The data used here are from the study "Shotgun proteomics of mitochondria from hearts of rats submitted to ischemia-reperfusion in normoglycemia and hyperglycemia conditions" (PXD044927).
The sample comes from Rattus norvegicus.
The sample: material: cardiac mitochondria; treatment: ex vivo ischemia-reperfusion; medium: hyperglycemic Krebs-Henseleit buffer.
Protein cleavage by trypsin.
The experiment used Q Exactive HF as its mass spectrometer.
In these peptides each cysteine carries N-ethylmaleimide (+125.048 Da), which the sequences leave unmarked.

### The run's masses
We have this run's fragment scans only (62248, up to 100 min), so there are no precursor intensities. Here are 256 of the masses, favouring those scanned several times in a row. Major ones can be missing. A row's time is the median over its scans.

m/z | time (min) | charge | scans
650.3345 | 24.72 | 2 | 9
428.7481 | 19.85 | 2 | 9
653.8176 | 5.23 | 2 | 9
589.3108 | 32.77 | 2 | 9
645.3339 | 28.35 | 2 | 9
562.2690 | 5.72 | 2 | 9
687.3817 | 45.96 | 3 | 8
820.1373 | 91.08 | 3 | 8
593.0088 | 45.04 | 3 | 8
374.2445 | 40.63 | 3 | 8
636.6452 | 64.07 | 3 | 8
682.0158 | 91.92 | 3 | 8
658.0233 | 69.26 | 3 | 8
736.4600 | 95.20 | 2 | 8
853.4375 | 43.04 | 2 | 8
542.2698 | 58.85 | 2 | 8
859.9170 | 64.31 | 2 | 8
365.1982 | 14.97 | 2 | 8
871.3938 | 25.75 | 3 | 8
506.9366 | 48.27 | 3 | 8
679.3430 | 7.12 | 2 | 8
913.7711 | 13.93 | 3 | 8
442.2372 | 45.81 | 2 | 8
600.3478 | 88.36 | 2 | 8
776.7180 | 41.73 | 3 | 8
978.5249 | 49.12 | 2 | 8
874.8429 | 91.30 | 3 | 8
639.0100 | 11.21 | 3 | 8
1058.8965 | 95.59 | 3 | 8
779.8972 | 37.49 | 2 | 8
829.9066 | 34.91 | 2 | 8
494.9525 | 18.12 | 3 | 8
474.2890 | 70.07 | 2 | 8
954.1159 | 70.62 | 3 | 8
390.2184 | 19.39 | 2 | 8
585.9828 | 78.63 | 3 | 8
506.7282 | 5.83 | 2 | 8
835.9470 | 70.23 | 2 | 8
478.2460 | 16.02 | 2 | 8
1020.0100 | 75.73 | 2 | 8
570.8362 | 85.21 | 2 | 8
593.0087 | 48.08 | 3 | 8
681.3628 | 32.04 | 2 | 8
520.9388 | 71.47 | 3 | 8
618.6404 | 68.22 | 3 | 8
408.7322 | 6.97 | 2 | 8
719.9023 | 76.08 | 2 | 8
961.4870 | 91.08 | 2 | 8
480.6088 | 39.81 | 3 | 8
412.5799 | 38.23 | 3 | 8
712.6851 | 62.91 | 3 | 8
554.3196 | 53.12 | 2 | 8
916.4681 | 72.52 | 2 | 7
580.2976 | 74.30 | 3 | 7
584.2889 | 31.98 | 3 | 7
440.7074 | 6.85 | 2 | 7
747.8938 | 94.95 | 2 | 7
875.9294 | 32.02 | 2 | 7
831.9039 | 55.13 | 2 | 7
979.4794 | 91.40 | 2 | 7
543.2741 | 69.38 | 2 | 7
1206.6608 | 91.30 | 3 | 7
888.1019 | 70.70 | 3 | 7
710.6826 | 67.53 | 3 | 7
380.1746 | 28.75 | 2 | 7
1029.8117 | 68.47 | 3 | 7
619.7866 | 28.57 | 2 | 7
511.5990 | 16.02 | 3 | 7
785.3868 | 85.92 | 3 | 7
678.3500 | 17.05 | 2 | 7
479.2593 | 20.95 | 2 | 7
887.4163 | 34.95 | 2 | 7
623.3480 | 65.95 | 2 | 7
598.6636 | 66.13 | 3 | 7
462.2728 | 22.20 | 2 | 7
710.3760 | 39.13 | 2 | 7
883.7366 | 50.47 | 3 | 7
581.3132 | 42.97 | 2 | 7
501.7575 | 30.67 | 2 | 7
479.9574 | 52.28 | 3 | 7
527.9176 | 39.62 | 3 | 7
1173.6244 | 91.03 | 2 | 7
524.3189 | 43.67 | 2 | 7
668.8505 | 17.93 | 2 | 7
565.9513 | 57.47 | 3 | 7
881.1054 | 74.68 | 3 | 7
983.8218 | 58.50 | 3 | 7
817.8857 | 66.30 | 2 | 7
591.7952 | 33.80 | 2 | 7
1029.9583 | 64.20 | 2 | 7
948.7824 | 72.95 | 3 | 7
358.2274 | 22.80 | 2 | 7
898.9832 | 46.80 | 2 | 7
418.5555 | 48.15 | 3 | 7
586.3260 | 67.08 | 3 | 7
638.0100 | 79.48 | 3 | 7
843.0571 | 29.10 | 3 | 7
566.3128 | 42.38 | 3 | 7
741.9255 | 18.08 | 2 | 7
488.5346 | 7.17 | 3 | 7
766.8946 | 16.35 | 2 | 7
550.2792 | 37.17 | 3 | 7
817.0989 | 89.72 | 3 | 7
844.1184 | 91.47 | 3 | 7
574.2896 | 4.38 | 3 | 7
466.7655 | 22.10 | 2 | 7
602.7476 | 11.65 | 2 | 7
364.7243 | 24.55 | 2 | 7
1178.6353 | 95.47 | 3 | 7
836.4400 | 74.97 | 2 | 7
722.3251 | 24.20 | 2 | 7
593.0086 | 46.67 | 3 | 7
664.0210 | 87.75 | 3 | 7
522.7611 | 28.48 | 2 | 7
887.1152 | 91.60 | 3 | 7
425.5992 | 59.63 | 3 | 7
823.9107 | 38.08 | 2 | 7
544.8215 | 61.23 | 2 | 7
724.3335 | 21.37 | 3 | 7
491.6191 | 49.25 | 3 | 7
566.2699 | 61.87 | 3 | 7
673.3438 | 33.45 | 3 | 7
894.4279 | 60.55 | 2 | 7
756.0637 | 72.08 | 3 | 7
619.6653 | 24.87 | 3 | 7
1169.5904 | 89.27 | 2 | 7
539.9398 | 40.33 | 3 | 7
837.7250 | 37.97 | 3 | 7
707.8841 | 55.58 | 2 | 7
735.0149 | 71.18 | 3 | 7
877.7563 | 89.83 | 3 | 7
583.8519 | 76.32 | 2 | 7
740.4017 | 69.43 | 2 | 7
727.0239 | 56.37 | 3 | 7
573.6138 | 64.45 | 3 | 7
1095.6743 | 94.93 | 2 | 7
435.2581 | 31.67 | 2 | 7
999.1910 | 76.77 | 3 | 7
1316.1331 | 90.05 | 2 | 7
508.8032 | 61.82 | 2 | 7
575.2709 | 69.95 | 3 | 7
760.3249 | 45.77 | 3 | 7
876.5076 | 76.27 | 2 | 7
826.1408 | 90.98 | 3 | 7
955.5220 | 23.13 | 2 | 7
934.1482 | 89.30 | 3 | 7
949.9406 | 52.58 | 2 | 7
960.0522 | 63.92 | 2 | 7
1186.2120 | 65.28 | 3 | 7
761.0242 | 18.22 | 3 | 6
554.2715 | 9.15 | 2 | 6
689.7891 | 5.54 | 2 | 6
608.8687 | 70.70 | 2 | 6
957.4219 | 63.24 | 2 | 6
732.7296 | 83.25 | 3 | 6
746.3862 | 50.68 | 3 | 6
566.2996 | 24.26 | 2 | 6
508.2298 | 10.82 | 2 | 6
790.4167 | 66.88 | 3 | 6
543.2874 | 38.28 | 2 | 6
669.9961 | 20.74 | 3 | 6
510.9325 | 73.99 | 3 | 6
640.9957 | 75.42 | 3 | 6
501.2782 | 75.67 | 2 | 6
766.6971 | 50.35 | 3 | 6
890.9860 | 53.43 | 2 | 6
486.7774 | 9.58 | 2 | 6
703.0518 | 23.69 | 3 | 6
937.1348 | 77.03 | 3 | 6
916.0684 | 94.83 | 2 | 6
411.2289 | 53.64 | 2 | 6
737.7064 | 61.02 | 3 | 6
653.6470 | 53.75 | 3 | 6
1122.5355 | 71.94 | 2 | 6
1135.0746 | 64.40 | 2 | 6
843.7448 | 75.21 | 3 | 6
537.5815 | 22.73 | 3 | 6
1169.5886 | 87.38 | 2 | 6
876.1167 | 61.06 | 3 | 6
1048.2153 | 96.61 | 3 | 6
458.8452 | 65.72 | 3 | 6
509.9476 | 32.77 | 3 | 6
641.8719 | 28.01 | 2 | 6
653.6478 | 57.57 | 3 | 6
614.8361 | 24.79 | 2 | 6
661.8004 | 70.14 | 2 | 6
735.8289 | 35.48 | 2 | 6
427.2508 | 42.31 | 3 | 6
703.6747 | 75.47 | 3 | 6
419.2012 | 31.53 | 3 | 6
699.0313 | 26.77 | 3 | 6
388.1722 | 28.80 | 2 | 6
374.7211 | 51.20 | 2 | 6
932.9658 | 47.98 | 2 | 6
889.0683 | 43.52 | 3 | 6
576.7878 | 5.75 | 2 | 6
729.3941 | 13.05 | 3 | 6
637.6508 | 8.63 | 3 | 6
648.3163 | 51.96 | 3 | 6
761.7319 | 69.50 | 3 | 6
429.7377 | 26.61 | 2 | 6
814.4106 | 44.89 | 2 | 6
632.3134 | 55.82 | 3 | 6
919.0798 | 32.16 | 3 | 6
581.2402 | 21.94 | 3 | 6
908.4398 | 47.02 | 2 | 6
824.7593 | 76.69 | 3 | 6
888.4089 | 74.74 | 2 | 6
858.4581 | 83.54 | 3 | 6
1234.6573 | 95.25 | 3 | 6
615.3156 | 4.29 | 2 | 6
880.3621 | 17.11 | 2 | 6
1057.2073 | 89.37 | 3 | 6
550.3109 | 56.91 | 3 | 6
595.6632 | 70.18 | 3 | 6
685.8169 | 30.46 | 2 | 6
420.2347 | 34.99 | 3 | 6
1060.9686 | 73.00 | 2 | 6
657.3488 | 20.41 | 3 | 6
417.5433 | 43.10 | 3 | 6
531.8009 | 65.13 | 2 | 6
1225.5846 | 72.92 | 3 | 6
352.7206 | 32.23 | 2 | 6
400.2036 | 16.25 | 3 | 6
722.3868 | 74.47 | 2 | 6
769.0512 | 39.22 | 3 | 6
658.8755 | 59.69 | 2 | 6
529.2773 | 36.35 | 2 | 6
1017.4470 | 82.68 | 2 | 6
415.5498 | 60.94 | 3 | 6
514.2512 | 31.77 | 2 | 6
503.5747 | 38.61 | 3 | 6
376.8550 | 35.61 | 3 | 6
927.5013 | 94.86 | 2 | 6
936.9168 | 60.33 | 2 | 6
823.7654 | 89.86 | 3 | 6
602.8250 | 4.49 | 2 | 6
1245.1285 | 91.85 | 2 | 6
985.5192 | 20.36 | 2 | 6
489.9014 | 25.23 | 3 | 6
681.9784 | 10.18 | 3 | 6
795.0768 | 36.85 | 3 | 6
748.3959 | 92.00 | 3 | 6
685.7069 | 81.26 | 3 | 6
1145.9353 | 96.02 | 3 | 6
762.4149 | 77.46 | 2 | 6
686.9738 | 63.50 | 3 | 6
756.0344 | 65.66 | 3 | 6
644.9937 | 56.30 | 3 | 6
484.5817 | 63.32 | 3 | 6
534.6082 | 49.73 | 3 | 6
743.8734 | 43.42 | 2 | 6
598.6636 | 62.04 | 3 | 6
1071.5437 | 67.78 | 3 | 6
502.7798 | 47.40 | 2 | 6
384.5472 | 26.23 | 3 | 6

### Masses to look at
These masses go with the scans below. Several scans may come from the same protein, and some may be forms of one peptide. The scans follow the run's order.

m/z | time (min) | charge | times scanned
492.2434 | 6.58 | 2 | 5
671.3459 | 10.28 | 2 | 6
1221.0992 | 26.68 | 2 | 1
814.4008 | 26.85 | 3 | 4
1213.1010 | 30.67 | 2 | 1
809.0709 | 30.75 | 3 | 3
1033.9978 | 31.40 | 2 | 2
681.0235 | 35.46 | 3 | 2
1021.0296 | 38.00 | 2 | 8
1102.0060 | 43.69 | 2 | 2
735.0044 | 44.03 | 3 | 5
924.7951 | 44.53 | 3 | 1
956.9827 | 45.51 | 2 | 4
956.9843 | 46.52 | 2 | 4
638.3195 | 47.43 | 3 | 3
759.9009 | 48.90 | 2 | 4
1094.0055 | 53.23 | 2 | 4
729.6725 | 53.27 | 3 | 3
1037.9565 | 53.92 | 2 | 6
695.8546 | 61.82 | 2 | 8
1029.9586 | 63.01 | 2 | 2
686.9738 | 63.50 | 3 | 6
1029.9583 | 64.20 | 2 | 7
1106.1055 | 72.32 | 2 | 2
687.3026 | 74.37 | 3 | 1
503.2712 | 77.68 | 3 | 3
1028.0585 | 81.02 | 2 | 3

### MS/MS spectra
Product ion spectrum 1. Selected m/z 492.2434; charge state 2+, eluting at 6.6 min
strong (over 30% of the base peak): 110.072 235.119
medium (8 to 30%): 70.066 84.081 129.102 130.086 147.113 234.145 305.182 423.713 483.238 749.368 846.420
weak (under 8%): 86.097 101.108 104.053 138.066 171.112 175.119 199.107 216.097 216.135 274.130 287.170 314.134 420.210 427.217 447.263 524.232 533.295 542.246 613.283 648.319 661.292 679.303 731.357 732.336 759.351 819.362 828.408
Matched peaks:
m/z 147.113: y1+ +K
m/z 234.145: y2+ +S
m/z 305.182: y3+ +A
m/z 420.210: y4+ +D
m/z 533.295: y5+ +L
m/z 648.319: y6+ +D
m/z 749.368: y7+ +T
m/z 846.420: y8+ +P
m/z 423.713: y8++
m/z 235.119: b2+ +HP
m/z 679.303: b6+
m/z 129.102: y1-H2O+
m/z 130.086: y1-NH3+
m/z 216.135: y2-H2O+
m/z 287.170: y3-H2O+
m/z 731.357: y7-H2O+
m/z 828.408: y8-H2O+
m/z 661.292: b6-H2O+
m/z 732.336: b7-H2O+
m/z 819.362: b8-H2O+
m/z 483.238: precursor-H2O++
m/z 171.112: internal PT-CO
m/z 199.107: internal PT
m/z 314.134: internal PTD
m/z 427.217: internal PTDL
m/z 542.246: internal PTDLD
m/z 613.283: internal PTDLDA
m/z 70.066: imm. P
m/z 84.081: imm. K-NH3
m/z 86.097: imm. L/I
m/z 101.108: imm. K
m/z 110.072: imm. H
Hits:
* HPTDLDASK	secure

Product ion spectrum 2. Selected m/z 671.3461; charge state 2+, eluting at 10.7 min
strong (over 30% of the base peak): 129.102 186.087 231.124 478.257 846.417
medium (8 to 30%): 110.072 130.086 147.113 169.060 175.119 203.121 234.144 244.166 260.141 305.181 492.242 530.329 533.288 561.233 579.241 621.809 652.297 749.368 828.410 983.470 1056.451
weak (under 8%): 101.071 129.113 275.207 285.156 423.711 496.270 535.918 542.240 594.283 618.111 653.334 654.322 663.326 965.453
Compared with scan 1, the neutral mass is about 358.21 Da heavier. The peaks in common include scan 1's y1+, y2+, y3+, y5+, y7+, y8+ and y8++.
Matched peaks:
m/z 147.113: y1+ +K
m/z 234.144: y2+ +S
m/z 305.181: y3+ +A
m/z 533.288: y5+ +LD
m/z 749.368: y7+ +TD
m/z 846.417: y8+ +P
m/z 423.711: y8++
m/z 983.470: y9+ +H
m/z 492.242: y9++
m/z 621.809: y11++ +MK
m/z 496.270: b4+
m/z 129.102: y1-H2O+
m/z 130.086: y1-NH3+
m/z 828.410: y8-H2O+
m/z 478.257: b4-H2O+
m/z 203.121: a2+
m/z 260.141: internal MK
m/z 542.240: internal PTDLD
m/z 110.072: imm. H
Hits:
* VMKHPTDLDASK	secure

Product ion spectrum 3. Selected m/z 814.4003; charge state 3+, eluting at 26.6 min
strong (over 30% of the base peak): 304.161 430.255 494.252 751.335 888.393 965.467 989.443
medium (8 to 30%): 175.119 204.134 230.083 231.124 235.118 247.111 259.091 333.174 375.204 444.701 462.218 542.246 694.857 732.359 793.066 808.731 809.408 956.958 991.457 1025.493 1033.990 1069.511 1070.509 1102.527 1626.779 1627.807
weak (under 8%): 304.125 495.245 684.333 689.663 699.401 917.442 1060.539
Matched peaks:
m/z 175.119: y1+ +R
m/z 304.161: y2+ +E
m/z 751.335: y6+
m/z 888.393: y7+ +H
m/z 444.701: y7++
m/z 989.443: y8+ +T
m/z 1102.527: y9+ +I
m/z 965.467: y17++
m/z 1033.990: y18++ +H
m/z 689.663: y18+++
m/z 247.111: b2+ +VM(+15.99)
m/z 375.204: b3+ +K
m/z 1069.511: b19++
m/z 956.958: y17-NH3++
m/z 494.252: b4-H2O+
m/z 1060.539: b10-CH4SO+
m/z 793.066: precursor-CH4SO+++
m/z 808.731: precursor-NH3+++
m/z 235.118: internal HP
m/z 542.246: internal PTDLD
Hits:
* VM(+15.99)KHPTDLDASKITHGQFDER	secure

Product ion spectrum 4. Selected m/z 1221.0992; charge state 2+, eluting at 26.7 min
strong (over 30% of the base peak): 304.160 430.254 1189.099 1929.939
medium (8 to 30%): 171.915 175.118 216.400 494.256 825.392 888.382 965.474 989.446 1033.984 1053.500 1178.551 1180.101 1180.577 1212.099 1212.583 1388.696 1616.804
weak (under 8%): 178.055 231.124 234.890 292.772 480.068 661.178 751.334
The same neutral mass as scan 3, in a different charge state and at about the same time. The peaks in common include scan 3's y1+, y2+, y6+, y7+, y8+, y17++ and y18++.
Matched peaks:
m/z 175.118: y1+ +R
m/z 304.160: y2+ +E
m/z 751.334: y6+
m/z 888.382: y7+ +H
m/z 989.446: y8+ +T
m/z 1388.696: y12+
m/z 1616.804: y14+ +LD
m/z 1929.939: y17+ +PTD
m/z 965.474: y17++
m/z 1033.984: y18++ +H
m/z 825.392: b7+
m/z 1053.500: b9+ +LD
m/z 494.256: b4-H2O+
m/z 1189.099: precursor-CH4SO++
m/z 1212.099: precursor-H2O++
m/z 1212.583: precursor-NH3++
Hits:
* VM(+15.99)KHPTDLDASKITHGQFDER	probable

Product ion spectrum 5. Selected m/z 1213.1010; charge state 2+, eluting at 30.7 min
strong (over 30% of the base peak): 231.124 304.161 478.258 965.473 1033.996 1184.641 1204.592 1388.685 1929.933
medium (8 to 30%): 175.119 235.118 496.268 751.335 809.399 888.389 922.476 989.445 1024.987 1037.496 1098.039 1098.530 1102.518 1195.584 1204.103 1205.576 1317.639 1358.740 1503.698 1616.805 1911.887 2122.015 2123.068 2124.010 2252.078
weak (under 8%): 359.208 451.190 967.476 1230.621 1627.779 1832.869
Against scan 3, this peptide measures about 15.99 Da lighter. Shared peaks include scan 3's y1+, y2+, y6+, y7+, y8+, y9+, y17++ and y18++. Shifted by that mass: scan 3's b3+ to 359.208.
Matched peaks:
m/z 175.119: y1+ +R
m/z 304.161: y2+ +E
m/z 751.335: y6+
m/z 888.389: y7+ +H
m/z 989.445: y8+ +T
m/z 1102.518: y9+ +I
m/z 1230.621: y10+ +K
m/z 1317.639: y11+ +S
m/z 1388.685: y12+ +A
m/z 1503.698: y13+ +D
m/z 1616.805: y14+ +L
m/z 1832.869: y16+ +TD
m/z 1929.933: y17+ +P
m/z 965.473: y17++
m/z 1033.996: y18++ +H
m/z 1098.039: y19++ +K
m/z 359.208: b3+ +VMK
m/z 496.268: b4+ +H
m/z 809.399: b7+ +PTD
m/z 922.476: b8+ +L
m/z 1037.496: b9+ +D
m/z 1195.584: b11+ +AS
m/z 2122.015: b19+
m/z 1911.887: y17-H2O+
m/z 1024.987: y18-H2O++
m/z 478.258: b4-H2O+
m/z 1204.103: precursor-H2O++
m/z 1204.592: precursor-NH3++
m/z 235.118: internal HP
m/z 451.190: internal HPTD
Hits:
* VMKHPTDLDASKITHGQFDER	secure

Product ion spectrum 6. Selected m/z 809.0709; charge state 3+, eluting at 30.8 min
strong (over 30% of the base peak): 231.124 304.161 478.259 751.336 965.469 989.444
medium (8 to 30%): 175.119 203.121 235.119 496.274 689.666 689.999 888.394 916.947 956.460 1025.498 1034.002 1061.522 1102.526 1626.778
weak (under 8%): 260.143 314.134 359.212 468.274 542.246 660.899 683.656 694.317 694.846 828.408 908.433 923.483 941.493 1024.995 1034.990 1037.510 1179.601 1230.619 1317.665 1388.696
The same neutral mass as scan 5, in a different charge state and at about the same time. The peaks in common include scan 5's y7+, y8+, y9+, y10+, y11+, y12+, y17++ and y18++.
Matched peaks:
m/z 175.119: y1+ +R
m/z 304.161: y2+ +E
m/z 694.317: y5+ +QFD
m/z 751.336: y6+ +G
m/z 888.394: y7+ +H
m/z 989.444: y8+ +T
m/z 1102.526: y9+ +I
m/z 1230.619: y10+ +K
m/z 1317.665: y11+ +S
m/z 1388.696: y12+ +A
m/z 694.846: y12++
m/z 916.947: y16++
m/z 965.469: y17++ +P
m/z 1034.002: y18++ +H
m/z 689.666: y18+++
m/z 359.212: b3+ +VMK
m/z 496.274: b4+ +H
m/z 1037.510: b9+
m/z 1061.522: b19++
m/z 908.433: y16-NH3++
m/z 956.460: y17-H2O++
m/z 1024.995: y18-H2O++
m/z 1025.498: y18-NH3++
m/z 478.259: b4-H2O+
m/z 203.121: a2+
m/z 468.274: a4+
m/z 235.119: internal HP
m/z 260.143: internal MK
m/z 314.134: internal PTD
m/z 542.246: internal PTDLD
m/z 689.999: y18+++ M+1
Hits:
* VMKHPTDLDASKITHGQFDER	secure

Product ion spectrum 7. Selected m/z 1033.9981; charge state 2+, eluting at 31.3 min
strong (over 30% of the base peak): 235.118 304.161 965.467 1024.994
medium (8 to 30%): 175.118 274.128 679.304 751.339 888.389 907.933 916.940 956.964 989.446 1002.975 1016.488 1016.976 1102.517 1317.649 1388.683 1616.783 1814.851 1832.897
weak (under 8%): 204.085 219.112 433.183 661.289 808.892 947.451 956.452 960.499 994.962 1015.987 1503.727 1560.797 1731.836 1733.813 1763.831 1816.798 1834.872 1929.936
Relative to scan 5, this peptide measures about 358.21 Da lighter. The peaks in common include that scan's y8+, y9+, y11+, y12+, y13+, y14+, y16+ and y17+. Moved by the same mass: scan 5's b9+ to 679.304 (b6+ here), b19+ to 1763.831 (b16+ here).
Matched peaks:
m/z 175.118: y1+ +R
m/z 304.161: y2+ +E
m/z 751.339: y6+
m/z 888.389: y7+ +H
m/z 989.446: y8+ +T
m/z 1102.517: y9+ +I
m/z 1317.649: y11+ +SK
m/z 1388.683: y12+ +A
m/z 1503.727: y13+ +D
m/z 1616.783: y14+ +L
m/z 808.892: y14++
m/z 1731.836: y15+ +D
m/z 1832.897: y16+ +T
m/z 916.940: y16++
m/z 1929.936: y17+ +P
m/z 235.118: b2+ +HP
m/z 679.304: b6+
m/z 965.467: b9+ +ASK
m/z 1763.831: b16+
m/z 1814.851: y16-H2O+
m/z 907.933: y16-H2O++
m/z 956.452: y17-H2O++
m/z 956.964: y17-NH3++
m/z 433.183: b4-H2O+
m/z 661.289: b6-H2O+
m/z 947.451: b9-H2O+
m/z 1024.994: precursor-H2O++
Hits:
* HPTDLDASKITHGQFDER	secure

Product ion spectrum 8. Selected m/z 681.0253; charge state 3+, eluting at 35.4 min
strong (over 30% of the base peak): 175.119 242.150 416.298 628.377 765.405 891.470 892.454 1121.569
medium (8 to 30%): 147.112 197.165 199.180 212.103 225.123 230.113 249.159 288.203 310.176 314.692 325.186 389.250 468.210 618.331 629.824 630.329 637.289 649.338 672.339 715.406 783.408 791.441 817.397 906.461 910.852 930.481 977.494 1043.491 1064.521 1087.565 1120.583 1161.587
Matched peaks:
m/z 147.112: y1+ +K
m/z 416.298: y3+ +LR
m/z 628.377: y5+ +PD
m/z 314.692: y5++
m/z 791.441: y6+ +Y
m/z 906.461: y7+ +D
m/z 977.494: y8+ +A
m/z 1161.587: y10+ +PS
m/z 629.824: y11++ +P
m/z 783.408: b6+
m/z 618.331: b5-H2O+
m/z 765.405: b6-H2O+
m/z 230.113: a2+
m/z 389.250: internal KLF
m/z 468.210: internal PPSAD
m/z 630.329: y11++ M+1
Hits:
* EQHKLFPPSADYPDLRK	probable

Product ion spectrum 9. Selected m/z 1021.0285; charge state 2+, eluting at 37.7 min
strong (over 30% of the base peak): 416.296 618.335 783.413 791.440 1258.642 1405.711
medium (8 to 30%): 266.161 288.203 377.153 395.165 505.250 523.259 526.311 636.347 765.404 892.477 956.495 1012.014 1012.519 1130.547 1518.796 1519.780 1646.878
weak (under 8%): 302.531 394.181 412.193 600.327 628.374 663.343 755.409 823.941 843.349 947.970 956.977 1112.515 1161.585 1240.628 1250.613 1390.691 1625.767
The same neutral mass as scan 8, at another charge, but 2 min later. Recurring here: scan 8's b6+, y3+, y5+, y6+ and y10+.
Matched peaks:
m/z 416.296: y3+ +LRK
m/z 628.374: y5+ +PD
m/z 791.440: y6+ +Y
m/z 1161.585: y10+
m/z 1258.642: y11+ +P
m/z 1405.711: y12+ +F
m/z 1518.796: y13+ +L
m/z 1646.878: y14+ +K
m/z 823.941: y14++
m/z 892.477: y15++ +H
m/z 956.495: y16++ +Q
m/z 395.165: b3+ +EQH
m/z 523.259: b4+ +K
m/z 636.347: b5+ +L
m/z 783.413: b6+ +F
m/z 1250.613: b11+
m/z 1625.767: b14+ +YPD
m/z 947.970: b16++ +LR
m/z 1240.628: y11-H2O+
m/z 377.153: b3-H2O+
m/z 505.250: b4-H2O+
m/z 618.335: b5-H2O+
m/z 765.404: b6-H2O+
m/z 1012.014: precursor-H2O++
m/z 1012.519: precursor-NH3++
m/z 266.161: internal HK
m/z 526.311: internal HKLF
Hits:
* EQHKLFPPSADYPDLRK	secure

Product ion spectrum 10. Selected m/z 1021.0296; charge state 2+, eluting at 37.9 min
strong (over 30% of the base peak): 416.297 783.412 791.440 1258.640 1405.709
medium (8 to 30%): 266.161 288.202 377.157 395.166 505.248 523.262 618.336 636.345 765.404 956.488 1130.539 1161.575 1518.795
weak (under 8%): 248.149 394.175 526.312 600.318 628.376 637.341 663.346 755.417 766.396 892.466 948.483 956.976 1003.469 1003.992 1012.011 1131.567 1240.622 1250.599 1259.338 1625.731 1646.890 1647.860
The same precursor as scan 9 and at about the same time. Recurring here: scan 9's y5+, y6+, y10+, y11+, y12+, y13+, y14+ and y15++.
Matched peaks:
m/z 416.297: y3+ +LRK
m/z 628.376: y5+ +PD
m/z 791.440: y6+ +Y
m/z 1161.575: y10+
m/z 1258.640: y11+ +P
m/z 1405.709: y12+ +F
m/z 1518.795: y13+ +L
m/z 1646.890: y14+ +K
m/z 892.466: y15++ +H
m/z 395.166: b3+ +EQH
m/z 523.262: b4+ +K
m/z 636.345: b5+ +L
m/z 783.412: b6+ +F
m/z 1250.599: b11+
m/z 1240.622: y11-H2O+
m/z 377.157: b3-H2O+
m/z 505.248: b4-H2O+
m/z 618.336: b5-H2O+
m/z 765.404: b6-H2O+
m/z 766.396: b6-NH3+
m/z 755.417: a6+
m/z 1012.011: precursor-H2O++
m/z 266.161: internal HK
m/z 526.312: internal HKLF
Hits:
* EQHKLFPPSADYPDLRK	secure

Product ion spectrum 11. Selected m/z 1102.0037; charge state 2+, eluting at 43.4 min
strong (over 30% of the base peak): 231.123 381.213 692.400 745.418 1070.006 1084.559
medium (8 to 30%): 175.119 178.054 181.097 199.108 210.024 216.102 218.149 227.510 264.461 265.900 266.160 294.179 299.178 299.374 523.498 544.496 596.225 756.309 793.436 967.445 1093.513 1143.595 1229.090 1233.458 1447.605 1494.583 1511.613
Matched peaks:
m/z 218.149: y2+ +AK
m/z 381.213: y3+ +Y
m/z 692.400: y6+ +PTI
m/z 793.436: y7+ +T
m/z 266.160: b2+ +KH
m/z 1511.613: b11+
m/z 756.309: b11++
m/z 1447.605: b11-CH4SO+
m/z 1494.583: b11-NH3+
m/z 1070.006: precursor-CH4SO++
Hits:
* KHNNCM(+15.99)AECLTPTIYAK	probable

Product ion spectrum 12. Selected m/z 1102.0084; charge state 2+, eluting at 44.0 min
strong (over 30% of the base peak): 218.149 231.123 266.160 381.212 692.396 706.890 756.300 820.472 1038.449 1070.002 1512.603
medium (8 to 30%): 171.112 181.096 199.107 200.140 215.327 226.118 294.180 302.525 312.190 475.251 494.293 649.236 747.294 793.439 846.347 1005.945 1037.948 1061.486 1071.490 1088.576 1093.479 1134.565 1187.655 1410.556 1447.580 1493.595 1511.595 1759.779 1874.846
Same precursor as scan 11. Recurring here: scan 11's b2+, b11+, b11++, y2+, y3+, y6+ and y7+.
Matched peaks:
m/z 218.149: y2+ +AK
m/z 381.212: y3+ +Y
m/z 494.293: y4+ +I
m/z 692.396: y6+ +PT
m/z 793.439: y7+ +T
m/z 1134.565: y9+ +CL
m/z 1037.948: y16++
m/z 266.160: b2+ +KH
m/z 649.236: b9++
m/z 1410.556: b10+ +L
m/z 1511.595: b11+ +T
m/z 756.300: b11++
m/z 200.140: y2-H2O+
m/z 1759.779: y14-CH4SO+
m/z 1005.945: y16-CH4SO++
m/z 1493.595: b11-H2O+
m/z 747.294: b11-H2O++
m/z 846.347: b13-H2O++
m/z 1070.002: precursor-CH4SO++
m/z 1093.479: precursor-NH3++
m/z 171.112: internal TP-CO
m/z 181.096: internal TP-H2O
m/z 199.107: internal TP
m/z 294.180: internal LTP-H2O
m/z 312.190: internal LTP
m/z 475.251: internal PTIY
m/z 1038.449: y16++ M+1
m/z 1512.603: b11+ M+1
Hits:
* KHNNCM(+15.99)AECLTPTIYAK	secure

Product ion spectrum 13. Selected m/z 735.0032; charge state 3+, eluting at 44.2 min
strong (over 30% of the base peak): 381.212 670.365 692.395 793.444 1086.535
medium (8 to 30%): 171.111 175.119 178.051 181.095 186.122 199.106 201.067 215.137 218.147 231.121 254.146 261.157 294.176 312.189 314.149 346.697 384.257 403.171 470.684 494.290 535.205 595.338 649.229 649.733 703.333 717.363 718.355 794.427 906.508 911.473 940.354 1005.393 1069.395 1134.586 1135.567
The same neutral mass as scan 11, at another charge. Shared peaks include scan 11's y2+, y3+, y6+ and y7+.
Matched peaks:
m/z 218.147: y2+ +AK
m/z 381.212: y3+ +Y
m/z 494.290: y4+ +I
m/z 595.338: y5+ +T
m/z 692.395: y6+ +P
m/z 346.697: y6++
m/z 793.444: y7+ +T
m/z 906.508: y8+ +L
m/z 1134.586: y9+ +C
m/z 940.354: b7+
m/z 470.684: b7++
m/z 1069.395: b8+ +E
m/z 535.205: b8++
m/z 649.229: b9++ +C
m/z 294.176: internal LTP-H2O
m/z 312.189: internal LTP
m/z 649.733: b9++ M+1
Hits:
* KHNNCM(+15.99)AECLTPTIYAK	secure

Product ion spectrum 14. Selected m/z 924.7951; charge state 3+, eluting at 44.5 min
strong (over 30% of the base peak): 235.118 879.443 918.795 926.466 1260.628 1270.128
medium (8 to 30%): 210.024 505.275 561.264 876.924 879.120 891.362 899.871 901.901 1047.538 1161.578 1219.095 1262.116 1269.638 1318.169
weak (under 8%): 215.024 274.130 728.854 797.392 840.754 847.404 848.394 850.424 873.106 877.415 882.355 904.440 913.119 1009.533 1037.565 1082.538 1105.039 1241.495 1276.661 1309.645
Against scan 7, the neutral mass is about 705.38 Da heavier. Recurring here: scan 7's b2+. Moved by the same mass, divided by the ion's charge: that scan's y2+ to 1009.533 (y8+ here), y14++ to 1161.578 (y20++ here), y16++ to 1269.638 (y22++ here).
Matched peaks:
m/z 1009.533: y8+
m/z 505.275: y8++
m/z 728.854: y12++
m/z 797.392: y13++ +H
m/z 904.440: y15++ +IT
m/z 1047.538: y18++ +ASK
m/z 1105.039: y19++ +D
m/z 1161.578: y20++ +L
m/z 1219.095: y21++ +D
m/z 1269.638: y22++ +T
m/z 1318.169: y23++ +P
m/z 235.118: b2+ +HP
m/z 1260.628: y22-H2O++
m/z 1309.645: y23-NH3++
m/z 918.795: precursor-H2O+++
Hits:
* HPTDLDASKITHGQFDERYVLSSR	probable

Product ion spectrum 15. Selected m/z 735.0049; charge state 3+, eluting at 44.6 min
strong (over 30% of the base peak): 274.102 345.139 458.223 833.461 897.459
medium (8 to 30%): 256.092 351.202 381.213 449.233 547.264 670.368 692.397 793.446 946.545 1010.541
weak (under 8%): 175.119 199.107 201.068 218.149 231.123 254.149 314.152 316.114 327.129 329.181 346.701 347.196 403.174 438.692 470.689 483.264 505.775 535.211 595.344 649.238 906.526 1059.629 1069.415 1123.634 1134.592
Same neutral mass as scan 11, in a different charge state. Shared peaks include scan 11's y2+, y3+, y6+ and y7+.
Matched peaks:
m/z 218.149: y2+ +AK
m/z 381.213: y3+ +Y
m/z 595.344: y5+ +TI
m/z 692.397: y6+ +P
m/z 346.701: y6++
m/z 793.446: y7+ +T
m/z 906.526: y8+ +L
m/z 1134.592: y9+ +C
m/z 470.689: b7++
m/z 1069.415: b8+ +E
m/z 535.211: b8++
m/z 649.238: b9++ +C
Hits:
* KHNNCM(+15.99)AECLTPTIYAK	secure

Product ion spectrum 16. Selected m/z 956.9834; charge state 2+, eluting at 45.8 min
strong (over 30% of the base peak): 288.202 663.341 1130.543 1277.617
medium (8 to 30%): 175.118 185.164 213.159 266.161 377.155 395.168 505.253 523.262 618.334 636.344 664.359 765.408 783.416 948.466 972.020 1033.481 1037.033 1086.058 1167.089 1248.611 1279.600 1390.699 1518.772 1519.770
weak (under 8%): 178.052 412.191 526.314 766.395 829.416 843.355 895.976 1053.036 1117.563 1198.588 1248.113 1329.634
Against scan 9, the neutral mass is about 128.09 Da lighter. Recurring here: that scan's b3+, b4+, b5+ and b6+. Moved by the same mass: scan 9's y3+ to 288.202 (y2+ here), y6+ to 663.341 (y5+ here), y10+ to 1033.481 (y9+ here), y11+ to 1130.543 (y10+ here), y12+ to 1277.617 (y11+ here).
Matched peaks:
m/z 175.118: y1+ +R
m/z 288.202: y2+ +L
m/z 663.341: y5+ +YPD
m/z 1033.481: y9+
m/z 1130.543: y10+ +P
m/z 1277.617: y11+ +F
m/z 1390.699: y12+ +L
m/z 1518.772: y13+ +K
m/z 395.168: b3+ +EQH
m/z 523.262: b4+ +K
m/z 636.344: b5+ +L
m/z 783.416: b6+ +F
m/z 377.155: b3-H2O+
m/z 505.253: b4-H2O+
m/z 618.334: b5-H2O+
m/z 765.408: b6-H2O+
m/z 766.395: b6-NH3+
m/z 1117.563: b10-H2O+
m/z 948.466: precursor-NH3++
m/z 266.161: internal HK
m/z 526.314: internal HKLF
m/z 1519.770: y13+ M+1
Hits:
* EQHKLFPPSADYPDLR	secure

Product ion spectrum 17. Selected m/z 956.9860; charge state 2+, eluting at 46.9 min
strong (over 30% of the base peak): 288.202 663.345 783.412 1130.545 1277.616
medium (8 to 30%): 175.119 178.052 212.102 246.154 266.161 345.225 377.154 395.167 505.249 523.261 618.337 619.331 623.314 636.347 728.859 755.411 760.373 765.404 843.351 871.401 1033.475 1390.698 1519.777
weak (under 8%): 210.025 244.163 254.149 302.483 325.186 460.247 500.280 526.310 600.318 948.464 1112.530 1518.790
Same precursor as scan 16. Shared peaks include scan 16's b6+, y1+, y2+, y5+, y10+, y11+, y12+ and y13+.
Matched peaks:
m/z 175.119: y1+ +R
m/z 288.202: y2+ +L
m/z 500.280: y4+ +PD
m/z 663.345: y5+ +Y
m/z 1130.545: y10+
m/z 1277.616: y11+ +F
m/z 1390.698: y12+ +L
m/z 1518.790: y13+ +K
m/z 395.167: b3+ +EQH
m/z 523.261: b4+ +K
m/z 636.347: b5+ +L
m/z 783.412: b6+ +F
m/z 1112.530: y10-H2O+
m/z 377.154: b3-H2O+
m/z 505.249: b4-H2O+
m/z 618.337: b5-H2O+
m/z 765.404: b6-H2O+
m/z 948.464: precursor-NH3++
m/z 266.161: internal HK
m/z 526.310: internal HKLF
Hits:
* EQHKLFPPSADYPDLR	secure

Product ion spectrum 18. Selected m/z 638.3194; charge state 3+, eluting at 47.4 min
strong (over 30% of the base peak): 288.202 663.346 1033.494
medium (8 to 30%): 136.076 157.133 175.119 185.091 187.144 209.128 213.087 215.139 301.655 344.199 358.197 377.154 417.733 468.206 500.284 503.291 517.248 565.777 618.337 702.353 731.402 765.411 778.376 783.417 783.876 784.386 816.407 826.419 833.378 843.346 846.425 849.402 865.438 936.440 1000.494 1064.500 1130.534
The same neutral mass as scan 16, at another charge, but 2 min later. Recurring here: that scan's b6+, y1+, y2+, y5+, y9+ and y10+.
Matched peaks:
m/z 175.119: y1+ +R
m/z 288.202: y2+ +L
m/z 500.284: y4+ +PD
m/z 663.346: y5+ +Y
m/z 778.376: y6+ +D
m/z 849.402: y7+ +A
m/z 936.440: y8+ +S
m/z 1033.494: y9+ +P
m/z 517.248: y9++
m/z 1130.534: y10+ +P
m/z 565.777: y10++
m/z 783.417: b6+
m/z 377.154: b3-H2O+
m/z 618.337: b5-H2O+
m/z 765.411: b6-H2O+
m/z 185.091: internal PS
m/z 213.087: internal PD
m/z 468.206: internal PPSAD
m/z 136.076: imm. Y
Hits:
* EQHKLFPPSADYPDLR	probable

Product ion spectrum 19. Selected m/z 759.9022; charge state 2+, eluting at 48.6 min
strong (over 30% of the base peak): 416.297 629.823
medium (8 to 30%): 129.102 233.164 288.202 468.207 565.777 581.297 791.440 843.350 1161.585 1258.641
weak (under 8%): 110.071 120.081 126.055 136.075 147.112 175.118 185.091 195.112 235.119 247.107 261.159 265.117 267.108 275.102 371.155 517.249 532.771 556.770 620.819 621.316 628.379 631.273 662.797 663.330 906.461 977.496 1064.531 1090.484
Against scan 9, the neutral mass is about 522.25 Da lighter. Recurring here: that scan's y3+, y5+, y6+, y10+ and y11+. Shifted by that mass: scan 9's b6+ to 261.159 (b2+ here).
Matched peaks:
m/z 147.112: y1+ +K
m/z 416.297: y3+ +LR
m/z 628.379: y5+ +PD
m/z 791.440: y6+ +Y
m/z 906.461: y7+ +D
m/z 977.496: y8+ +A
m/z 1064.531: y9+ +S
m/z 532.771: y9++
m/z 1161.585: y10+ +P
m/z 581.297: y10++
m/z 1258.641: y11+ +P
m/z 629.823: y11++
m/z 261.159: b2+ +LF
m/z 129.102: y1-H2O+
m/z 620.819: y11-H2O++
m/z 621.316: y11-NH3++
m/z 233.164: a2+
m/z 185.091: internal PS
m/z 195.112: internal PP
m/z 371.155: internal PSAD
m/z 468.207: internal PPSAD
m/z 631.273: internal PPSADY
m/z 120.081: imm. F
m/z 136.075: imm. Y
Hits:
* LFPPSADYPDLRK	secure

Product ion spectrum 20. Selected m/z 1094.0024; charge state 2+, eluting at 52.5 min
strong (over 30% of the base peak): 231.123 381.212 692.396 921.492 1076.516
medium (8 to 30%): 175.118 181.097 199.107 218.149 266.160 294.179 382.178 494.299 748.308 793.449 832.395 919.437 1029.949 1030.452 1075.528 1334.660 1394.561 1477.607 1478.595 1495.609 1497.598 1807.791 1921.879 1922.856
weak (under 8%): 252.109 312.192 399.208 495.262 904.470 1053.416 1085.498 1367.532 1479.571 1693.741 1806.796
Compared with scan 13, the neutral mass is about 16.00 Da lighter. The peaks in common include scan 13's y2+, y3+, y4+, y6+ and y7+. Moved by the same mass: scan 13's b8+ to 1053.416.
Matched peaks:
m/z 218.149: y2+ +AK
m/z 381.212: y3+ +Y
m/z 494.299: y4+ +I
m/z 692.396: y6+ +PT
m/z 793.449: y7+ +T
m/z 1334.660: y11+
m/z 1807.791: y14+ +NCM
m/z 1029.949: y16++ +HN
m/z 266.160: b2+ +KH
m/z 1053.416: b8+
m/z 1394.561: b10+ +CL
m/z 1495.609: b11+ +T
m/z 748.308: b11++
m/z 1806.796: b14+ +PTI
m/z 1477.607: b11-H2O+
m/z 1478.595: b11-NH3+
m/z 1085.498: precursor-NH3++
m/z 181.097: internal TP-H2O
m/z 199.107: internal TP
m/z 252.109: internal HN
m/z 294.179: internal LTP-H2O
m/z 312.192: internal LTP
m/z 1030.452: y16++ M+1
Hits:
* KHNNCMAECLTPTIYAK	secure

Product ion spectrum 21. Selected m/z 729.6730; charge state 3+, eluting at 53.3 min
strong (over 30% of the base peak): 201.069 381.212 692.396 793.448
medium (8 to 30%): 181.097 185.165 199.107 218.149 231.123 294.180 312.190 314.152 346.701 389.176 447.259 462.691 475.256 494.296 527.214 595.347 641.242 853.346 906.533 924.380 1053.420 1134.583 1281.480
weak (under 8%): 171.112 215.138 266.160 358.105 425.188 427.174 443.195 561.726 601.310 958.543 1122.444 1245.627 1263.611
The same neutral mass as scan 20, at another charge. The peaks in common include that scan's b2+, b8+, y2+, y3+, y4+, y6+ and y7+.
Matched peaks:
m/z 218.149: y2+ +AK
m/z 381.212: y3+ +Y
m/z 494.296: y4+ +I
m/z 595.347: y5+ +T
m/z 692.396: y6+ +P
m/z 346.701: y6++
m/z 793.448: y7+ +T
m/z 906.533: y8+ +L
m/z 1134.583: y9+ +C
m/z 266.160: b2+ +KH
m/z 853.346: b6+
m/z 427.174: b6++
m/z 924.380: b7+ +A
m/z 462.691: b7++
m/z 1053.420: b8+ +E
m/z 527.214: b8++
m/z 1281.480: b9+ +C
m/z 641.242: b9++
m/z 1245.627: y10-H2O+
m/z 171.112: internal TP-CO
m/z 181.097: internal TP-H2O
m/z 199.107: internal TP
m/z 215.138: internal LT
m/z 294.180: internal LTP-H2O
m/z 312.190: internal LTP
m/z 358.105: internal EC
m/z 425.188: internal CLT-H2O
m/z 443.195: internal CLT
m/z 475.256: internal PTIY
Hits:
* KHNNCMAECLTPTIYAK	secure

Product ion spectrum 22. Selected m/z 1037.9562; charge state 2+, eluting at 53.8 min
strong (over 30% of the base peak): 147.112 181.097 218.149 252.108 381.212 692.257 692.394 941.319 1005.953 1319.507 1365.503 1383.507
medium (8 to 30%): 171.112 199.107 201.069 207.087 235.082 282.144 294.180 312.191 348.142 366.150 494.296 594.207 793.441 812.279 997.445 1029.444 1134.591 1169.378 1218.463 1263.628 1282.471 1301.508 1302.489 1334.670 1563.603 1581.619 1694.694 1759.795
Against scan 13, the neutral mass is about 128.09 Da lighter. Shared peaks include scan 13's y2+, y3+, y4+, y6+, y7+ and y9+. Shifted by that mass: scan 13's b7+ to 812.279 (b6+ here), b8+ to 941.319 (b7+ here).
Matched peaks:
m/z 147.112: y1+ +K
m/z 218.149: y2+ +A
m/z 381.212: y3+ +Y
m/z 494.296: y4+ +I
m/z 692.394: y6+ +PT
m/z 793.441: y7+ +T
m/z 1134.591: y9+ +CL
m/z 1263.628: y10+ +E
m/z 1334.670: y11+ +A
m/z 252.108: b2+ +HN
m/z 366.150: b3+ +N
m/z 594.207: b4+ +C
m/z 812.279: b6+ +M(+15.99)A
m/z 941.319: b7+ +E
m/z 1169.378: b8+ +C
m/z 1282.471: b9+ +L
m/z 1383.507: b10+ +T
m/z 692.257: b10++
m/z 1581.619: b12+ +PT
m/z 1694.694: b13+ +I
m/z 1759.795: y14-CH4SO+
m/z 235.082: b2-NH3+
m/z 348.142: b3-H2O+
m/z 1218.463: b9-CH4SO+
m/z 1319.507: b10-CH4SO+
m/z 1365.503: b10-H2O+
m/z 1563.603: b12-H2O+
m/z 1005.953: precursor-CH4SO++
m/z 1029.444: precursor-NH3++
m/z 171.112: internal TP-CO
m/z 181.097: internal TP-H2O
m/z 199.107: internal TP
m/z 294.180: internal LTP-H2O
m/z 312.191: internal LTP
Hits:
* HNNCM(+15.99)AECLTPTIYAK	secure

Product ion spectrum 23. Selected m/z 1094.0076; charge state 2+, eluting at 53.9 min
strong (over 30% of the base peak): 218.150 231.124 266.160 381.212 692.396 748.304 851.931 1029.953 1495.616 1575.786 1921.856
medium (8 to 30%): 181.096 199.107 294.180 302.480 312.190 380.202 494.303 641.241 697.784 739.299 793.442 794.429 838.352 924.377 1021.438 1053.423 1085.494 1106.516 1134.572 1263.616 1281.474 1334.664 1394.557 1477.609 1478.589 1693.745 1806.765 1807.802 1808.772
The same neutral mass as scan 21, in a different charge state. Recurring here: that scan's b8+, b9+, b9++, y2+, y3+, y6+, y7+ and y9+.
Matched peaks:
m/z 218.150: y2+ +AK
m/z 381.212: y3+ +Y
m/z 692.396: y6+ +PTI
m/z 793.442: y7+ +T
m/z 1134.572: y9+ +CL
m/z 1263.616: y10+ +E
m/z 1334.664: y11+ +A
m/z 1807.802: y14+ +NCM
m/z 1921.856: y15+ +N
m/z 1029.953: y16++ +H
m/z 266.160: b2+ +KH
m/z 380.202: b3+ +N
m/z 924.377: b7+
m/z 1053.423: b8+ +E
m/z 1281.474: b9+ +C
m/z 641.241: b9++
m/z 1394.557: b10+ +L
m/z 697.784: b10++
m/z 1495.616: b11+ +T
m/z 748.304: b11++
m/z 1021.438: y16-NH3++
m/z 1477.609: b11-H2O+
m/z 1478.589: b11-NH3+
m/z 739.299: b11-H2O++
m/z 838.352: b13-H2O++
m/z 1085.494: precursor-NH3++
m/z 181.096: internal TP-H2O
m/z 199.107: internal TP
m/z 294.180: internal LTP-H2O
m/z 312.190: internal LTP
Hits:
* KHNNCMAECLTPTIYAK	secure

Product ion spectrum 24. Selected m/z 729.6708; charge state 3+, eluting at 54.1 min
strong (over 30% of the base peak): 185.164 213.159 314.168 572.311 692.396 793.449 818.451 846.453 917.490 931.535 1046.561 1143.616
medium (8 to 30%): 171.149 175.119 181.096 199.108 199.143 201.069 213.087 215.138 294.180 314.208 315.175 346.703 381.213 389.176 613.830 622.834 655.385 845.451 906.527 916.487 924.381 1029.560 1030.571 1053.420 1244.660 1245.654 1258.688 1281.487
The same neutral mass as scan 20, at another charge, but 2 min later. The peaks in common include that scan's b8+, y3+, y6+ and y7+.
Matched peaks:
m/z 381.213: y3+ +YAK
m/z 692.396: y6+ +PTI
m/z 346.703: y6++
m/z 793.449: y7+ +T
m/z 906.527: y8+ +L
m/z 924.381: b7+
m/z 1053.420: b8+ +E
m/z 1281.487: b9+ +C
Hits:
* KHNNCMAECLTPTIYAK	probable

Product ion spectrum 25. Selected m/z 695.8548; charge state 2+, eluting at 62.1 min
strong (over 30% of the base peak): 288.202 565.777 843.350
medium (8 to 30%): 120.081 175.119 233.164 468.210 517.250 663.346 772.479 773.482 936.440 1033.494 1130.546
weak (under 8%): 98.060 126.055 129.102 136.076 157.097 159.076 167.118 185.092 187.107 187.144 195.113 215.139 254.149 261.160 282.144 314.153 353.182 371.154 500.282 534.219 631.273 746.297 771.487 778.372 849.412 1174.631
Against scan 19, this peptide measures about 128.09 Da lighter. Recurring here: scan 19's b2+. Moved by the same mass: scan 19's y3+ to 288.202 (y2+ here), y5+ to 500.282 (y4+ here), y6+ to 663.346 (y5+ here), y7+ to 778.372 (y6+ here), y8+ to 849.412 (y7+ here).
Matched peaks:
m/z 175.119: y1+ +R
m/z 288.202: y2+ +L
m/z 500.282: y4+ +PD
m/z 663.346: y5+ +Y
m/z 778.372: y6+ +D
m/z 849.412: y7+ +A
m/z 936.440: y8+ +S
m/z 1033.494: y9+ +P
m/z 517.250: y9++
m/z 1130.546: y10+ +P
m/z 565.777: y10++
m/z 261.160: b2+ +LF
m/z 233.164: a2+
m/z 157.097: internal PS-CO
m/z 159.076: internal SA
m/z 167.118: internal PP-CO
m/z 185.092: internal PS
m/z 195.113: internal PP
m/z 282.144: internal PPS
m/z 353.182: internal PPSA
m/z 371.154: internal PSAD
m/z 468.210: internal PPSAD
m/z 534.219: internal PSADY
m/z 631.273: internal PPSADY
m/z 120.081: imm. F
m/z 136.076: imm. Y
Hits:
* LFPPSADYPDLR	secure

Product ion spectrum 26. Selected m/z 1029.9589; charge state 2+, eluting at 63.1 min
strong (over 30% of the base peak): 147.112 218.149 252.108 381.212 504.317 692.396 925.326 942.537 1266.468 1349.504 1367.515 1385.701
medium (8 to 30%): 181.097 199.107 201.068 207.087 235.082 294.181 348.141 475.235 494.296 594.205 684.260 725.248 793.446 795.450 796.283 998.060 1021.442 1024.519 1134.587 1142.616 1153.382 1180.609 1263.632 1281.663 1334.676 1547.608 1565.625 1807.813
Against scan 22, this peptide measures about 15.99 Da lighter. The peaks in common include scan 22's y1+, y2+, y3+, y4+, y6+, y7+, y9+ and y10+. Shifted by that mass: scan 22's b6+ to 796.283, b7+ to 925.326, b8+ to 1153.382, b9+ to 1266.468, b10+ to 1367.515.
Matched peaks:
m/z 147.112: y1+ +K
m/z 218.149: y2+ +A
m/z 381.212: y3+ +Y
m/z 494.296: y4+ +I
m/z 692.396: y6+ +PT
m/z 793.446: y7+ +T
m/z 1134.587: y9+ +CL
m/z 1263.632: y10+ +E
m/z 1807.813: y14+
m/z 252.108: b2+ +HN
m/z 594.205: b4+ +NC
m/z 725.248: b5+ +M
m/z 796.283: b6+ +A
m/z 925.326: b7+ +E
m/z 1153.382: b8+ +C
m/z 1266.468: b9+ +L
m/z 1367.515: b10+ +T
m/z 684.260: b10++
m/z 1565.625: b12+ +PT
m/z 235.082: b2-NH3+
m/z 348.141: b3-H2O+
m/z 1349.504: b10-H2O+
m/z 1547.608: b12-H2O+
m/z 1021.442: precursor-NH3++
m/z 181.097: internal TP-H2O
m/z 199.107: internal TP
Hits:
* HNNCMAECLTPTIYAK	secure
Another precursor seems to contribute: NKMTPSGYTLDQCIQTGVDNPGHPFIK, 3+, precursor 1029.49. Ions: b4+ 475.235, y4+ 504.317, y7+ 795.450, y9+ 1024.519, y11+ 1180.609, y12+ 1281.663

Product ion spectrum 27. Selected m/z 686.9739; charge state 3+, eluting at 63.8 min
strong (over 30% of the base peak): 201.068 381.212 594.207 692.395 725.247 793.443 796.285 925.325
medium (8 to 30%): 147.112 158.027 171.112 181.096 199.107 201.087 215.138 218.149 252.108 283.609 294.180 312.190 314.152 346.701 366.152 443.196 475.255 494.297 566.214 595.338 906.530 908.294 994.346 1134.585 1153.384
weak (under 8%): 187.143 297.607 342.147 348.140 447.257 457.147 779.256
Same neutral mass as scan 26, in a different charge state. The peaks in common include that scan's b8+, y1+, y2+, y3+, y4+, y6+, y7+ and y9+.
Matched peaks:
m/z 147.112: y1+ +K
m/z 218.149: y2+ +A
m/z 381.212: y3+ +Y
m/z 494.297: y4+ +I
m/z 595.338: y5+ +T
m/z 692.395: y6+ +P
m/z 346.701: y6++
m/z 793.443: y7+ +T
m/z 906.530: y8+ +L
m/z 1134.585: y9+ +C
m/z 252.108: b2+ +HN
m/z 366.152: b3+ +N
m/z 594.207: b4+ +C
m/z 297.607: b4++
m/z 725.247: b5+ +M
m/z 796.285: b6+ +A
m/z 925.325: b7+ +E
m/z 1153.384: b8+ +C
m/z 348.140: b3-H2O+
m/z 779.256: b6-NH3+
m/z 908.294: b7-NH3+
m/z 566.214: a4+
m/z 171.112: internal TP-CO
m/z 181.096: internal TP-H2O
m/z 187.143: internal LT-CO
m/z 199.107: internal TP
m/z 201.087: internal AE
m/z 215.138: internal LT
m/z 294.180: internal LTP-H2O
m/z 312.190: internal LTP
m/z 314.152: internal CL-CO
m/z 342.147: internal CL
m/z 443.196: internal CLT
m/z 457.147: internal NNC
m/z 475.255: internal PTIY
Hits:
* HNNCMAECLTPTIYAK	secure

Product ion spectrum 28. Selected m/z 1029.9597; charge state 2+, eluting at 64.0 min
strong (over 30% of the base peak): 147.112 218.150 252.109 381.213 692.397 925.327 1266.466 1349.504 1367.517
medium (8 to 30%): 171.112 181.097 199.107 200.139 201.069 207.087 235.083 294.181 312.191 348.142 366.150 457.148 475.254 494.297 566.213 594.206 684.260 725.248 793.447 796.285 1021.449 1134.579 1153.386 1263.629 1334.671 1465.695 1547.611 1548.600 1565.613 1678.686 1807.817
Same precursor as scan 26. The peaks in common include that scan's y2+, y3+, y4+, y6+, y7+, y9+, y10+ and y14+.
Matched peaks:
m/z 147.112: y1+ +K
m/z 218.150: y2+ +A
m/z 381.213: y3+ +Y
m/z 494.297: y4+ +I
m/z 692.397: y6+ +PT
m/z 793.447: y7+ +T
m/z 1134.579: y9+ +CL
m/z 1263.629: y10+ +E
m/z 1334.671: y11+ +A
m/z 1465.695: y12+ +M
m/z 1807.817: y14+ +NC
m/z 252.109: b2+ +HN
m/z 366.150: b3+ +N
m/z 594.206: b4+ +C
m/z 725.248: b5+ +M
m/z 796.285: b6+ +A
m/z 925.327: b7+ +E
m/z 1153.386: b8+ +C
m/z 1266.466: b9+ +L
m/z 1367.517: b10+ +T
m/z 684.260: b10++
m/z 1565.613: b12+ +PT
m/z 1678.686: b13+ +I
m/z 200.139: y2-H2O+
m/z 235.083: b2-NH3+
m/z 348.142: b3-H2O+
m/z 1349.504: b10-H2O+
m/z 1547.611: b12-H2O+
m/z 1548.600: b12-NH3+
m/z 566.213: a4+
m/z 1021.449: precursor-NH3++
m/z 171.112: internal TP-CO
m/z 181.097: internal TP-H2O
m/z 199.107: internal TP
m/z 294.181: internal LTP-H2O
m/z 312.191: internal LTP
m/z 457.148: internal NNC
m/z 475.254: internal PTIY
Hits:
* HNNCMAECLTPTIYAK	secure

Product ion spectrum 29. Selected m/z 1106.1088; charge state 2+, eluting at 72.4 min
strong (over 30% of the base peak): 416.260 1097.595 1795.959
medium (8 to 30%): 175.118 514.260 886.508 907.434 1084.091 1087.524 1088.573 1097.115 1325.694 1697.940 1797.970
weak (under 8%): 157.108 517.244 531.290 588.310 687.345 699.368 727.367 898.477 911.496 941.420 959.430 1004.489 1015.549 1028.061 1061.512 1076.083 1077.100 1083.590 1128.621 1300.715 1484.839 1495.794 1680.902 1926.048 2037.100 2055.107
Matched peaks:
m/z 175.118: y1+ +R
m/z 416.260: y4+ +LAG
m/z 531.290: y5+ +D
m/z 588.310: y6+ +G
m/z 886.508: y9+ +GLK
m/z 1015.549: y10+ +E
m/z 1128.621: y11+ +L
m/z 1300.715: y13+ +TA
m/z 1484.839: y15+ +AI
m/z 1697.940: y17+ +NV
m/z 1926.048: y19+ +VE
m/z 2055.107: y20+ +E
m/z 1028.061: y20++
m/z 514.260: b4+
m/z 727.367: b6+ +NV
m/z 911.496: b8+ +AI
m/z 1083.590: b10+ +TA
m/z 1325.694: b12+ +LE
m/z 1495.794: b14+ +GL
m/z 1680.902: b16+ +KG
m/z 1795.959: b17+ +D
m/z 898.477: b17++
m/z 2037.100: b20+ +LAG
m/z 157.108: y1-H2O+
m/z 699.368: y7-NH3+
m/z 1097.115: precursor-H2O++
m/z 1097.595: precursor-NH3++
Hits:
* REVENVAITALEGLKGDLAGR	secure

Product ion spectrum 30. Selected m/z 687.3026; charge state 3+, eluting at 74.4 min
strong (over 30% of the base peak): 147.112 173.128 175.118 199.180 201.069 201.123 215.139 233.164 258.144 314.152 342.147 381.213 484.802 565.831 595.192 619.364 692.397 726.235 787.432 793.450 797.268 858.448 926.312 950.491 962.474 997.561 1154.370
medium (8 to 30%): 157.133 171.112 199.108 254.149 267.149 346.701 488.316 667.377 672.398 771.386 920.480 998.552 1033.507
Against scan 28, the neutral mass is about 0.98 Da heavier. The peaks in common include that scan's y1+, y3+, y6+ and y7+. Moved by the same mass: scan 28's b4+ to 595.192, b5+ to 726.235, b6+ to 797.268, b7+ to 926.312, b8+ to 1154.370.
Matched peaks:
m/z 147.112: y1+ +K
m/z 381.213: y3+ +YA
m/z 692.397: y6+ +PTI
m/z 346.701: y6++
m/z 793.450: y7+ +T
m/z 595.192: b4+
m/z 726.235: b5+ +M
m/z 797.268: b6+ +A
m/z 926.312: b7+ +E
m/z 1154.370: b8+ +C
m/z 201.123: y2-NH3+
Hits:
* HN(+0.98)NCMAECLTPTIYAK	favoured
* HNN(+0.98)CMAECLTPTIYAK	outside chance
The site of the modification is ambiguous.

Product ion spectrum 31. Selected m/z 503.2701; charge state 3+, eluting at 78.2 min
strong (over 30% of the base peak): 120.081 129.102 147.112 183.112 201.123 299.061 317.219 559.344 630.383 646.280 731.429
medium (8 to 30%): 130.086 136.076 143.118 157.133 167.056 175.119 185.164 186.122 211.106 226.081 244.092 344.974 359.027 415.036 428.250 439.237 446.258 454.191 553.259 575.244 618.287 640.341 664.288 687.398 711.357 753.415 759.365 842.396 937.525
Matched peaks:
m/z 147.112: y1+ +K
m/z 317.219: y3+ +GL
m/z 446.258: y4+ +E
m/z 559.344: y5+ +L
m/z 630.383: y6+ +A
m/z 731.429: y7+ +T
m/z 640.341: y12++
m/z 664.288: b6+
m/z 129.102: y1-H2O+
m/z 130.086: y1-NH3+
m/z 428.250: y4-H2O+
m/z 211.106: b2-H2O+
m/z 575.244: b5-H2O+
m/z 646.280: b6-H2O+
m/z 759.365: b7-H2O+
m/z 201.123: a2+
Hits:
* EVENVAITALEGLK with a sodium ion in place of a proton (+21.982 Da); the site is not settled	probable

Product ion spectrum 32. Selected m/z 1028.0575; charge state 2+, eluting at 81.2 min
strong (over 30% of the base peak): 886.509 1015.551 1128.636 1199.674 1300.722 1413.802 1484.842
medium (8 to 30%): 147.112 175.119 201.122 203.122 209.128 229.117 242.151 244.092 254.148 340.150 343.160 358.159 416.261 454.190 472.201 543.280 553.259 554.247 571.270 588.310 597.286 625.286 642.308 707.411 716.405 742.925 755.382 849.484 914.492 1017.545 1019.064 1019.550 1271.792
Compared with scan 29, this peptide measures about 156.10 Da lighter. The peaks in common include scan 29's y1+, y4+, y6+, y9+, y10+, y11+, y13+ and y15+. Shifted by that mass: that scan's b4+ to 358.159 (b3+ here), b6+ to 571.270 (b5+ here).
Matched peaks:
m/z 175.119: y1+ +R
m/z 416.261: y4+ +LAG
m/z 588.310: y6+ +GD
m/z 716.405: y7+ +K
m/z 886.509: y9+ +GL
m/z 1015.551: y10+ +E
m/z 1128.636: y11+ +L
m/z 1199.674: y12+ +A
m/z 1300.722: y13+ +T
m/z 1413.802: y14+ +I
m/z 707.411: y14++
m/z 1484.842: y15+ +A
m/z 742.925: y15++
m/z 849.484: y17++ +NV
m/z 229.117: b2+ +EV
m/z 358.159: b3+ +E
m/z 472.201: b4+ +N
m/z 571.270: b5+ +V
m/z 642.308: b6+ +A
m/z 340.150: b3-H2O+
m/z 454.190: b4-H2O+
m/z 553.259: b5-H2O+
m/z 554.247: b5-NH3+
m/z 625.286: b6-NH3+
m/z 201.122: a2+
m/z 543.280: a5+
m/z 1019.550: precursor-NH3++
m/z 242.151: internal LAG
m/z 244.092: internal EN
m/z 343.160: internal VEN
Hits:
* EVENVAITALEGLKGDLAGR	secure

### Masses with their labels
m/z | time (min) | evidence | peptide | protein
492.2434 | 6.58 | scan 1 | HPTDLDASK | a variant or close relative of Ckmt2
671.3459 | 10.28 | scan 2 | VMKHPTDLDASK | a variant or close relative of Ckmt2
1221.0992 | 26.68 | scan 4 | VM(+15.99)KHPTDLDASKITHGQFDER | a variant or close relative of Ckmt2
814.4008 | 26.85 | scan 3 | VM(+15.99)KHPTDLDASKITHGQFDER | a variant or close relative of Ckmt2
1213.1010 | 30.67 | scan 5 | VMKHPTDLDASKITHGQFDER | a variant or close relative of Ckmt2
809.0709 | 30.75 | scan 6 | VMKHPTDLDASKITHGQFDER | a variant or close relative of Ckmt2
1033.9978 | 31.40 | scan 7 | HPTDLDASKITHGQFDER | a variant or close relative of Ckmt2
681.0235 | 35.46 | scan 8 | EQHKLFPPSADYPDLRK | Ckmt2
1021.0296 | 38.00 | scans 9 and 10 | EQHKLFPPSADYPDLRK | Ckmt2
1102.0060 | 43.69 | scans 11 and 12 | KHNNCM(+15.99)AECLTPTIYAK | Ckmt2
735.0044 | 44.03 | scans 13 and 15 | KHNNCM(+15.99)AECLTPTIYAK | Ckmt2
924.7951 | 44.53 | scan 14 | HPTDLDASKITHGQFDERYVLSSR | a variant or close relative of Ckmt2
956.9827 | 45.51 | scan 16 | EQHKLFPPSADYPDLR | Ckmt2
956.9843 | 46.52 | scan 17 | EQHKLFPPSADYPDLR | Ckmt2
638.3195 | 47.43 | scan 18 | EQHKLFPPSADYPDLR | Ckmt2
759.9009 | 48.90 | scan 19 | LFPPSADYPDLRK | Ckmt2
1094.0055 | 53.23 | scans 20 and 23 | KHNNCMAECLTPTIYAK | Ckmt2
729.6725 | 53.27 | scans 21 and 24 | KHNNCMAECLTPTIYAK | Ckmt2
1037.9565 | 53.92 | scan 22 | HNNCM(+15.99)AECLTPTIYAK | Ckmt2
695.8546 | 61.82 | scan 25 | LFPPSADYPDLR | Ckmt2
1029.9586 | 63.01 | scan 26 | HNNCMAECLTPTIYAK | Ckmt2
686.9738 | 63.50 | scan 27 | HNNCMAECLTPTIYAK | Ckmt2
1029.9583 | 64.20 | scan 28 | HNNCMAECLTPTIYAK | Ckmt2
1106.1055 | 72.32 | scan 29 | REVENVAITALEGLKGDLAGR | a variant or close relative of Ckmt2
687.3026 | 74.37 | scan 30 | HN(+0.98)NCMAECLTPTIYAK (site uncertain) | Ckmt2
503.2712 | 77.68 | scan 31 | EVENVAITALEGLK with a sodium ion in place of a proton (+21.982 Da); the site is not settled | a variant or close relative of Ckmt2
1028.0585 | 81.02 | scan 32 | EVENVAITALEGLKGDLAGR | a variant or close relative of Ckmt2

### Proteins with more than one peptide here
- Scans 1, 2, 3, 4, 5, 6, 7, 8, 9, 10, 11, 12, 13, 14, 15, 16, 17, 18, 19, 20, 21, 22, 23, 24, 25, 26, 27, 28, 29, 30, 31 and 32: 14 peptides of Creatine kinase S-type, mitochondrial (Ckmt2, P09605) or of its close relatives.